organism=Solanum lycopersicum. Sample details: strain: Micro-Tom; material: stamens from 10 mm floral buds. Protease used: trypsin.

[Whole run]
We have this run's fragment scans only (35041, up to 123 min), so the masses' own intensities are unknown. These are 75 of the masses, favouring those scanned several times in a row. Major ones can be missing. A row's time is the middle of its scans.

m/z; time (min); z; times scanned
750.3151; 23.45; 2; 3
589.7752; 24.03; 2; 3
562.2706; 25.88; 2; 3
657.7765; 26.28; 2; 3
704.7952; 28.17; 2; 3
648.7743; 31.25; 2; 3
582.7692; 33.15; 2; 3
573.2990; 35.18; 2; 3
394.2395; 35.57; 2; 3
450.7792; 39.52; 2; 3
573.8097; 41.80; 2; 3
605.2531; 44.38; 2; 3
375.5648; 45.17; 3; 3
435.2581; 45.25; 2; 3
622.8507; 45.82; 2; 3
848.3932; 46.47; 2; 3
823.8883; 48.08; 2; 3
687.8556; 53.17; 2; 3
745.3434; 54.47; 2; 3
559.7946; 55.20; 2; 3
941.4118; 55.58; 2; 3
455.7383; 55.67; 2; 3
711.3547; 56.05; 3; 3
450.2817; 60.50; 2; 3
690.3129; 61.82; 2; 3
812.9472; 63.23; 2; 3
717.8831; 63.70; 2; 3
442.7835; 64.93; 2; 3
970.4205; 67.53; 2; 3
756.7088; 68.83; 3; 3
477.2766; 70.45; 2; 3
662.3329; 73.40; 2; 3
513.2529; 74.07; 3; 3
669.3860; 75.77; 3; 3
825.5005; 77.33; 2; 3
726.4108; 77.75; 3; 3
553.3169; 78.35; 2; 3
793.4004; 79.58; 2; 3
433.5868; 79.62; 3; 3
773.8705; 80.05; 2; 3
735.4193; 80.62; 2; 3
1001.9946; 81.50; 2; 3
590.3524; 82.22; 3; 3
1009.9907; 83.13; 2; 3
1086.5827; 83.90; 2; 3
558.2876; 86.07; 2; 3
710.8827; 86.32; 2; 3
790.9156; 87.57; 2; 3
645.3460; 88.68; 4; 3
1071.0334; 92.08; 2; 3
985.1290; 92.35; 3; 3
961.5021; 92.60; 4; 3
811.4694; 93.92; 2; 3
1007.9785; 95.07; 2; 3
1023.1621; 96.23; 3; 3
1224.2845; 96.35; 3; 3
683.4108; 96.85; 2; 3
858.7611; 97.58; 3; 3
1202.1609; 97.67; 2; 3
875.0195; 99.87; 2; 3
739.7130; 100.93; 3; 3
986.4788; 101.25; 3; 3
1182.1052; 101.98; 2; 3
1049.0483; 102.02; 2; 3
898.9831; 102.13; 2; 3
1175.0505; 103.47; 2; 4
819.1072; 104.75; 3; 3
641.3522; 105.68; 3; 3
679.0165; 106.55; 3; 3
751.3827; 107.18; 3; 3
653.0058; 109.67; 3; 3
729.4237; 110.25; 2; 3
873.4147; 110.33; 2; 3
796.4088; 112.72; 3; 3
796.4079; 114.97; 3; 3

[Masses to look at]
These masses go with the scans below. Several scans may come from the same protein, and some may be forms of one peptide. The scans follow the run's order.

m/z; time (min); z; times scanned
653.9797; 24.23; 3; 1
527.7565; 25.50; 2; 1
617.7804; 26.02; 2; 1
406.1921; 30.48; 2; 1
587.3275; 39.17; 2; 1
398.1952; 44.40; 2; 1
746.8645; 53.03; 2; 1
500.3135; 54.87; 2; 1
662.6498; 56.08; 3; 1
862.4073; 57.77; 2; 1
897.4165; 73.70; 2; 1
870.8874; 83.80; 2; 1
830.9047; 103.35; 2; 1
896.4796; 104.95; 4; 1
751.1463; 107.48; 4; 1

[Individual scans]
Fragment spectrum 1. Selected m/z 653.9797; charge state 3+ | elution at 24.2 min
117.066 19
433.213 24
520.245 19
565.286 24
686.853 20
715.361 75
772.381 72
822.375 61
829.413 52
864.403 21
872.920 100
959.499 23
Identified fragments:
| m/z | ion |
|---|---|
| 117.066 | a2 |
| 433.213 | y5 |
| 520.245 | y6 |
| 565.286 | y13++ |
| 686.853 | y15++ |
| 715.361 | y16++ |
| 772.381 | y17++ |
| 822.375 | y10 |
| 829.413 | y18++ |
| 864.403 | y19-NH3++ |
| 872.920 | y19++ |
Best match: GSASNNGSRPPLSSGASGGGSR
Match confidence: strong

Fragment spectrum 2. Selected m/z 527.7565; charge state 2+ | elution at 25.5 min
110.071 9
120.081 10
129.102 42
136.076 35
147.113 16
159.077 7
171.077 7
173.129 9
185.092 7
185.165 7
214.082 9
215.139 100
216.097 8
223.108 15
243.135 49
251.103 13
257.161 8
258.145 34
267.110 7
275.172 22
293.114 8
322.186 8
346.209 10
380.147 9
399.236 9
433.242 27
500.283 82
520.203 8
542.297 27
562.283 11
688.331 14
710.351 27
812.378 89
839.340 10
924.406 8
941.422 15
Identified fragments:
| m/z | ion |
|---|---|
| 129.102 | y1-H2O |
| 136.076 | Y immonium |
| 147.113 | y1 |
| 159.077 | SA internal |
| 215.139 | a2 |
| 223.108 | SY-CO internal |
| 243.135 | b2 |
| 251.103 | SY internal |
| 257.161 | y2-H2O |
| 258.145 | y2-NH3 |
| 275.172 | y2 |
| 293.114 | YE internal |
| 346.209 | y3 |
| 380.147 | ESY internal |
| 433.242 | y4 |
| 562.283 | y5 |
| 812.378 | y7 |
| 941.422 | y8 |
Best match: LESYESAQK
Match confidence: very strong

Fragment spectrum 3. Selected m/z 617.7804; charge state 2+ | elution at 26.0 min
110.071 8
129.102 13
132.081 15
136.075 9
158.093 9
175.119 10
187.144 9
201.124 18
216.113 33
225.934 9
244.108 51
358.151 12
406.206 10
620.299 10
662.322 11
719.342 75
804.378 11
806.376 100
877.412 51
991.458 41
Identified fragments:
| m/z | ion |
|---|---|
| 158.093 | y1-NH3 |
| 175.119 | y1 |
| 216.113 | a2 |
| 244.108 | b2 |
| 358.151 | b3 |
| 406.206 | y4 |
| 662.322 | y7 |
| 719.342 | y8 |
| 806.376 | y9 |
| 877.412 | y10 |
| 991.458 | y11 |
Best match: GWNASGGAQSSGR
Match confidence: very strong

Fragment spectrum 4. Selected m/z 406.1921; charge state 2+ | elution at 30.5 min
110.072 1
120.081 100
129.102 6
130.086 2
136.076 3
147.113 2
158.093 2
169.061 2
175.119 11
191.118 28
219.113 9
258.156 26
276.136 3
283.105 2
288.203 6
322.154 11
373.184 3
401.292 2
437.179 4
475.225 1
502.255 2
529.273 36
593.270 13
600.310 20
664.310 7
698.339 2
Identified fragments:
| m/z | ion |
|---|---|
| 120.081 | F immonium |
| 158.093 | y1-NH3 |
| 175.119 | y1 |
| 191.118 | a2 |
| 219.113 | b2 |
| 258.156 | y2-CH4SO |
| 276.136 | b3 |
| 322.154 | y2 |
| 373.184 | y3-CH4SO |
| 437.179 | y3 |
| 529.273 | y5-CH4SO |
| 593.270 | y5 |
| 600.310 | y6-CH4SO |
| 664.310 | y6 |
Best match: FAGVDM[+15.9949]R
Match confidence: very strong

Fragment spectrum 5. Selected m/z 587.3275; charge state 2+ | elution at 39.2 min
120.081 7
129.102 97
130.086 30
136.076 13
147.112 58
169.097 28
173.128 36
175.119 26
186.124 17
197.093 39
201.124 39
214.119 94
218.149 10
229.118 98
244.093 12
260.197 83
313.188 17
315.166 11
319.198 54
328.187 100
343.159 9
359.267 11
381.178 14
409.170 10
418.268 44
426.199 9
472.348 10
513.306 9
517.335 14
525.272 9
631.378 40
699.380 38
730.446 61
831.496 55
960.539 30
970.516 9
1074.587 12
Identified fragments:
| m/z | ion |
|---|---|
| 129.102 | y1-H2O |
| 130.086 | y1-NH3 |
| 147.112 | y1 |
| 186.124 | a2 |
| 197.093 | b2-NH3 |
| 201.124 | y2-NH3 |
| 214.119 | b2 |
| 218.149 | y2 |
| 244.093 | NE internal |
| 313.188 | VNV internal |
| 315.166 | a3 |
| 319.198 | y3 |
| 343.159 | b3 |
| 418.268 | y4 |
| 426.199 | b4-H2O |
| 517.335 | y5 |
| 525.272 | b5-H2O |
| 631.378 | y6 |
| 730.446 | y7 |
| 831.496 | y8 |
| 960.539 | y9 |
| 1074.587 | y10 |
Best match: VNETVNVVTAK
Match confidence: very strong

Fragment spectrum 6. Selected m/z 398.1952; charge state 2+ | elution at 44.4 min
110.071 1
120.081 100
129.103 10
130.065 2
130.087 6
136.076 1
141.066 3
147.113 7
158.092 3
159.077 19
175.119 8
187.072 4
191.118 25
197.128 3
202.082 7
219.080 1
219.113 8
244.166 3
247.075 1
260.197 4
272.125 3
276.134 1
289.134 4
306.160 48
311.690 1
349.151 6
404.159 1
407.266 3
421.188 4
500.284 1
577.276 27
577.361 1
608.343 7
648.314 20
Against scan 4, the neutral mass is about 15.99 Da lighter. Shared peaks include that scan's b2, b3 and y1. Moved by the same mass: scan 4's y2 to 306.160, y3 to 421.188, y5 to 577.276, y6 to 648.314.
Identified fragments:
| m/z | ion |
|---|---|
| 120.081 | F immonium |
| 158.092 | y1-NH3 |
| 175.119 | y1 |
| 191.118 | a2 |
| 219.080 | DM-CO internal |
| 219.113 | b2 |
| 247.075 | DM internal |
| 272.125 | GVD internal |
| 276.134 | b3 |
| 289.134 | y2-NH3 |
| 306.160 | y2 |
| 404.159 | y3-NH3 |
| 421.188 | y3 |
| 577.276 | y5 |
| 648.314 | y6 |
Best match: FAGVDMR
Match confidence: very strong

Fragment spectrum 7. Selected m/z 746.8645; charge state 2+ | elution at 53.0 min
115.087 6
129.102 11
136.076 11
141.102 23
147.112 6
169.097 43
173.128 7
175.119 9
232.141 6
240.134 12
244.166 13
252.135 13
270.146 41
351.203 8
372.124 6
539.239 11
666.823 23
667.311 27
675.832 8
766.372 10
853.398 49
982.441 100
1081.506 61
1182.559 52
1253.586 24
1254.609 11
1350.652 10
Identified fragments:
| m/z | ion |
|---|---|
| 115.087 | a2 |
| 141.102 | AP-CO internal |
| 169.097 | AP internal |
| 175.119 | y1 |
| 232.141 | y2 |
| 240.134 | b3 |
| 252.135 | PAT-H2O internal |
| 270.146 | PAT internal |
| 539.239 | y4 |
| 666.823 | y12-H2O++ |
| 675.832 | y12++ |
| 766.372 | y6 |
| 853.398 | y7 |
| 982.441 | y8 |
| 1081.506 | y9 |
| 1182.559 | y10 |
| 1253.586 | y11 |
| 1350.652 | y12 |
Best match: AAPATVESVQC[+57.0215]FGR
Match confidence: very strong

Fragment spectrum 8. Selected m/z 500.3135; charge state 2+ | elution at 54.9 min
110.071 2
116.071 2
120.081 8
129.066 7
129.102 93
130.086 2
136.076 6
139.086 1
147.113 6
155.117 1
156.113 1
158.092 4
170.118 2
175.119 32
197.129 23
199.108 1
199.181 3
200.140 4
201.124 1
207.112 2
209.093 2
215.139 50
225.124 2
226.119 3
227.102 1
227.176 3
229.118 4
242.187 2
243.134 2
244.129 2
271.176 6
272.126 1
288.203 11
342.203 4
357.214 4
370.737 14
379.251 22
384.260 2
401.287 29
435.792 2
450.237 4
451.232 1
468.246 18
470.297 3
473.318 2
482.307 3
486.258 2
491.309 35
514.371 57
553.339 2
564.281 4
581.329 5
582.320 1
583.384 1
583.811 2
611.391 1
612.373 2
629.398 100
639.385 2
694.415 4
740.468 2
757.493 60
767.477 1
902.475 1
Identified fragments:
| m/z | ion |
|---|---|
| 158.092 | y1-NH3 |
| 175.119 | y1 |
| 199.181 | IL-CO internal |
| 201.124 | DI-CO internal |
| 215.139 | a2 |
| 225.124 | b2-H2O |
| 227.176 | IL internal |
| 229.118 | DI internal |
| 242.187 | IK internal |
| 243.134 | b2 |
| 244.129 | KD internal |
| 271.176 | y2-NH3 |
| 288.203 | y2 |
| 342.203 | DIL internal |
| 357.214 | IKD internal |
| 370.737 | y6-NH3++ |
| 379.251 | y6++ |
| 384.260 | y3-NH3 |
| 401.287 | y3 |
| 435.792 | y7++ |
| 468.246 | b4-H2O |
| 470.297 | IKDI internal |
| 486.258 | b4 |
| 491.309 | precursor-H2O++ |
| 514.371 | y4 |
| 581.329 | b5-H2O |
| 611.391 | y5-H2O |
| 612.373 | y5-NH3 |
| 629.398 | y5 |
| 694.415 | b6-H2O |
| 740.468 | y6-NH3 |
| 757.493 | y6 |
Best match: EIKDILIR
Match confidence: very strong

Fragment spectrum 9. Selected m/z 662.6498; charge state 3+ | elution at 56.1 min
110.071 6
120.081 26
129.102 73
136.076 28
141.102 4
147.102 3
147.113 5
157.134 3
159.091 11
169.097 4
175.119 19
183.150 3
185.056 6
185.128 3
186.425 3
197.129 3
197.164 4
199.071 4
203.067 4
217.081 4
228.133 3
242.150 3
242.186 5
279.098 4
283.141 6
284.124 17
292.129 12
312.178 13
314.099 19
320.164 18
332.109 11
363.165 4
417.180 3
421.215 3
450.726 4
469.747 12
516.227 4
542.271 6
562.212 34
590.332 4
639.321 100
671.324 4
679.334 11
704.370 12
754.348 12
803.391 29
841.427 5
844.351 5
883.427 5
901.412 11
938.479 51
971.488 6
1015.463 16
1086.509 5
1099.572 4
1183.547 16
Identified fragments:
| m/z | ion |
|---|---|
| 110.071 | H immonium |
| 120.081 | F immonium |
| 136.076 | Y immonium |
| 141.102 | PA-CO internal |
| 169.097 | PA internal |
| 175.119 | y1 |
| 197.129 | b4-NH3++ |
| 242.186 | b2 |
| 279.098 | DY internal |
| 283.141 | PAN internal |
| 284.124 | PAD internal |
| 312.178 | y2 |
| 320.164 | y5++ |
| 450.726 | b8++ |
| 542.271 | y4 |
| 562.212 | PADYD internal |
| 639.321 | y5 |
| 754.348 | y6 |
| 803.391 | b7 |
| 883.427 | b8-NH3 |
| 901.412 | y7 |
| 971.488 | b9 |
| 1015.463 | y8 |
| 1086.509 | y9 |
| 1183.547 | y10 |
Best match: KLPADYDPANFDPTEHR
Match confidence: very strong

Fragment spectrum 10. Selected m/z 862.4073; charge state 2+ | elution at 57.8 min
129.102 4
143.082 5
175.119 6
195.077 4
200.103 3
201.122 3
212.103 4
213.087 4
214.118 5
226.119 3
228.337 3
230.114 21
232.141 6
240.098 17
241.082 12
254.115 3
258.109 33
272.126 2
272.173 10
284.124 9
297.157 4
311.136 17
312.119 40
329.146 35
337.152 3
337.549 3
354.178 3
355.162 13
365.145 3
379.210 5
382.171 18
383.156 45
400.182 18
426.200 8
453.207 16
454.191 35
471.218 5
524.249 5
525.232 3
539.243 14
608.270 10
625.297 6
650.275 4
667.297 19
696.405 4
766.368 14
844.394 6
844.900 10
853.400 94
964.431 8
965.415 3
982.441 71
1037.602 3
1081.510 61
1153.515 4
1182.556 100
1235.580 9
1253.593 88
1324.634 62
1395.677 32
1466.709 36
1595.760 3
Identified fragments:
| m/z | ion |
|---|---|
| 143.082 | AA internal |
| 175.119 | y1 |
| 201.122 | TV internal |
| 214.118 | AAA internal |
| 230.114 | a2 |
| 232.141 | y2 |
| 240.098 | b2-H2O |
| 241.082 | b2-NH3 |
| 254.115 | EAA-H2O internal |
| 258.109 | b2 |
| 272.126 | EAA internal |
| 311.136 | b3-H2O |
| 312.119 | b3-NH3 |
| 329.146 | b3 |
| 379.210 | y3 |
| 382.171 | b4-H2O |
| 383.156 | b4-NH3 |
| 400.182 | b4 |
| 453.207 | b5-H2O |
| 454.191 | b5-NH3 |
| 471.218 | b5 |
| 524.249 | b6-H2O |
| 525.232 | b6-NH3 |
| 539.243 | y4 |
| 625.297 | b7-H2O |
| 650.275 | y5-NH3 |
| 667.297 | y5 |
| 766.368 | y6 |
| 853.400 | y7 |
| 964.431 | y8-H2O |
| 965.415 | y8-NH3 |
| 982.441 | y8 |
| 1081.510 | y9 |
| 1182.556 | y10 |
| 1235.580 | y11-H2O |
| 1253.593 | y11 |
| 1324.634 | y12 |
| 1395.677 | y13 |
| 1466.709 | y14 |
| 1595.760 | y15 |
Best match: QEAAAATVESVQC[+57.0215]FGR
Match confidence: very strong

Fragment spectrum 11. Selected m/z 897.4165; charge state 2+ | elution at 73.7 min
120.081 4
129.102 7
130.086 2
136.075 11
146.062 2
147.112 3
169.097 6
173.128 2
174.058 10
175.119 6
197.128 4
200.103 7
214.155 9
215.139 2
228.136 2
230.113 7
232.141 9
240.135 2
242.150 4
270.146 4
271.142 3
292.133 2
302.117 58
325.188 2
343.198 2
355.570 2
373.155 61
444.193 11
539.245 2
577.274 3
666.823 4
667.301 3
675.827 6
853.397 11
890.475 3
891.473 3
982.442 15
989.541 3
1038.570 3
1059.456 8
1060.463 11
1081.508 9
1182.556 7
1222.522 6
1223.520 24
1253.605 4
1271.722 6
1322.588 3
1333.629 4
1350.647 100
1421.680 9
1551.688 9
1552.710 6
Relative to scan 7, the neutral mass is about 301.10 Da heavier. Shared peaks include that scan's y4, y7, y8, y9, y10, y11, y12 and y12++.
Identified fragments:
| m/z | ion |
|---|---|
| 120.081 | F immonium |
| 146.062 | a1 |
| 169.097 | AP internal |
| 174.058 | b1 |
| 175.119 | y1 |
| 200.103 | QA internal |
| 228.136 | VQ internal |
| 232.141 | y2 |
| 240.135 | AAP internal |
| 270.146 | PAT internal |
| 271.142 | QAA internal |
| 302.117 | b2 |
| 373.155 | b3 |
| 444.193 | b4 |
| 539.245 | y4 |
| 666.823 | y12-H2O++ |
| 667.301 | y5 |
| 675.827 | y12++ |
| 853.397 | y7 |
| 982.442 | y8 |
| 1081.508 | y9 |
| 1182.556 | y10 |
| 1253.605 | y11 |
| 1333.629 | y12-NH3 |
| 1350.647 | y12 |
| 1421.680 | y13 |
Best match: [+42.0106]-MQAAPATVESVQC[+57.0215]FGR
Match confidence: very strong
Likely co-fragmented peptide: QITQVYGFYDEC[+57.0215]LR, charge 2, m/z 896.42; its peaks: b2 242.150, b3 343.198, y4 577.274, y8 1059.456, y9 1222.522

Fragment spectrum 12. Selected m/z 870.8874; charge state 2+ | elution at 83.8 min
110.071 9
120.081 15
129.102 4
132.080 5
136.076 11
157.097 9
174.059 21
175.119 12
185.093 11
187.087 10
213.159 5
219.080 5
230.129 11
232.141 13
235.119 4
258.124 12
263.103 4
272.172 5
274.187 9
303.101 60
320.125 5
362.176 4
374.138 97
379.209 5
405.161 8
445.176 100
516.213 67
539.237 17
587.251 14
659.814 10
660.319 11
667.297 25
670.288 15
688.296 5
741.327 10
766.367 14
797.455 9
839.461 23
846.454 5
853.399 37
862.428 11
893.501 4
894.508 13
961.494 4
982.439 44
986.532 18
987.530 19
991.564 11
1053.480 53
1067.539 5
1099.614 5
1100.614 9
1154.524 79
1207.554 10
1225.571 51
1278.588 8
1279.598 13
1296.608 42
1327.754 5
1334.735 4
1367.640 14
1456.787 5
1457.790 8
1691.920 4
Identified fragments:
| m/z | ion |
|---|---|
| 120.081 | F immonium |
| 174.059 | b1 |
| 175.119 | y1 |
| 232.141 | y2 |
| 303.101 | b2 |
| 374.138 | b3 |
| 379.209 | y3 |
| 445.176 | b4 |
| 516.213 | b5 |
| 539.237 | y4 |
| 587.251 | b6 |
| 667.297 | y5 |
| 670.288 | b7-H2O |
| 688.296 | b7 |
| 741.327 | b8-H2O |
| 766.367 | y6 |
| 853.399 | y7 |
| 982.439 | y8 |
| 1053.480 | y9 |
| 1154.524 | y10 |
| 1207.554 | y11-H2O |
| 1225.571 | y11 |
| 1278.588 | y12-H2O |
| 1296.608 | y12 |
| 1367.640 | y13 |
Best match: [+42.0106]-MEAAAATAESVQC[+57.0215]FGR
Match confidence: very strong

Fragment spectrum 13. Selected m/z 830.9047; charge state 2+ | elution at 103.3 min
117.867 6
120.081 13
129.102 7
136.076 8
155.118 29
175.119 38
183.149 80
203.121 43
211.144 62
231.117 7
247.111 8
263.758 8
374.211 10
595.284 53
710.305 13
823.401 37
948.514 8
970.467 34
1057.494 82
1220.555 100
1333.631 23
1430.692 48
Identified fragments:
| m/z | ion |
|---|---|
| 120.081 | F immonium |
| 136.076 | Y immonium |
| 175.119 | y1 |
| 183.149 | PL-CO internal |
| 203.121 | a2 |
| 211.144 | PL internal |
| 231.117 | b2 |
| 595.284 | y5 |
| 710.305 | y6 |
| 823.401 | y7 |
| 970.467 | y8 |
| 1057.494 | y9 |
| 1220.555 | y10 |
| 1333.631 | y11 |
| 1430.692 | y12 |
Best match: VMPLYSFLDYAADR
Match confidence: very strong

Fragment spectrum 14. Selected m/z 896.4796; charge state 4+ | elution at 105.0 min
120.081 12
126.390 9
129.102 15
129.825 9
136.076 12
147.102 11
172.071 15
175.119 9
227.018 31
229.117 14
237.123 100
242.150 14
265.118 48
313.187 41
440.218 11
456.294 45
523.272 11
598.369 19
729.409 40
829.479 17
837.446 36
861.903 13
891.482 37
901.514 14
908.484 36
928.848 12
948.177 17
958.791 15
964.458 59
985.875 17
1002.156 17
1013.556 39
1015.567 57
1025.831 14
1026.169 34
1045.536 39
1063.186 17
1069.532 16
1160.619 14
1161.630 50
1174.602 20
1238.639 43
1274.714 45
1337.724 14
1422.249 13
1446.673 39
Identified fragments: no assignments
Best match: no peptide assigned

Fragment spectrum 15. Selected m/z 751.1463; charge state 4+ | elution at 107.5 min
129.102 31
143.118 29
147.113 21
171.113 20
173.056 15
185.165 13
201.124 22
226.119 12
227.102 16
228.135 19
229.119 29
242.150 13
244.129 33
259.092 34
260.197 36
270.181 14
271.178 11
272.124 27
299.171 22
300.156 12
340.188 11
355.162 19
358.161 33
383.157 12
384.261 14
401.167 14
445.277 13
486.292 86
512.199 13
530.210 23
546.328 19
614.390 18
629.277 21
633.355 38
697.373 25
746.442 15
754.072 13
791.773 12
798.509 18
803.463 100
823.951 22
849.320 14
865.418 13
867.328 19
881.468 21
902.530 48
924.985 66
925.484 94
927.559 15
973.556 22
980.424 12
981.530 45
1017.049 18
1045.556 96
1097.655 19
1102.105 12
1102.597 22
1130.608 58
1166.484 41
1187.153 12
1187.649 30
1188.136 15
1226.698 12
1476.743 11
Identified fragments: no assignments
Best match: no confident match
Part of the spectrum fits: SGETEDTFIADLAVGLSTGQIK, charge 3, m/z 751.38; its peaks: y1 147.113, y2 260.197, y4 445.277, y5 546.328, y6 633.355, y7 746.442, y8 803.463, y9 902.530, b9 980.424, b11 1166.484

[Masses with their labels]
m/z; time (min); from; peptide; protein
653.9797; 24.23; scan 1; GSASNNGSRPPLSSGASGGGSR; Arf-GAP domain-containing protein (A0A3Q7HXK1)
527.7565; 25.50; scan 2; LESYESAQK; Large ribosomal subunit protein bL12c (A0A3Q7EWP1)
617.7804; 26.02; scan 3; GWNASGGAQSSGR; Arf-GAP domain-containing protein (A0A3Q7HXK1)
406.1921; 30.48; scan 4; FAGVDM[+15.9949]R; 40S ribosomal protein S16 (A0A3Q7GDB0)
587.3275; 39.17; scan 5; VNETVNVVTAK; Arf-GAP domain-containing protein (A0A3Q7HXK1)
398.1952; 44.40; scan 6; FAGVDMR; 40S ribosomal protein S16 (A0A3Q7GDB0)
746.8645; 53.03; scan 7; AAPATVESVQC[+57.0215]FGR; 40S ribosomal protein S16 (A0A3Q7GDB0)
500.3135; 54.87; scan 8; EIKDILIR; 40S ribosomal protein S16 (A0A3Q7GDB0)
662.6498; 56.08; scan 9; KLPADYDPANFDPTEHR; Large ribosomal subunit protein bL12c (A0A3Q7EWP1)
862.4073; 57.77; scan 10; QEAAAATVESVQC[+57.0215]FGR; a variant or close relative of 40S ribosomal protein S16 (A0A3Q7GDB0)
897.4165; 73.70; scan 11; [+42.0106]-MQAAPATVESVQC[+57.0215]FGR; 40S ribosomal protein S16 (A0A3Q7GDB0)
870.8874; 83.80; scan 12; [+42.0106]-MEAAAATAESVQC[+57.0215]FGR; a variant or close relative of 40S ribosomal protein S16 (A0A3Q7GDB0)
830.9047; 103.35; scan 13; VMPLYSFLDYAADR; GGPS
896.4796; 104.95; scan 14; unassigned; -
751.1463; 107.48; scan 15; unassigned; -

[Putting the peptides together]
- Scans 1, 3 and 5: 3 peptides of Arf-GAP domain-containing protein (LOC101251611, A0A3Q7HXK1). These scans cover residues 132-153, 309-319 and 377-389 of its 467 residues.
- Scans 2 and 9: 2 peptides of Large ribosomal subunit protein bL12c (LOC101249313, A0A3Q7EWP1). These scans cover residues 59-75 and 152-160 of its 215 residues.
- Scans 4, 6, 7, 8, 10, 11 and 12: 6 peptides of 40S ribosomal protein S16 (LOC101254200, A0A3Q7GDB0) or of its close relatives.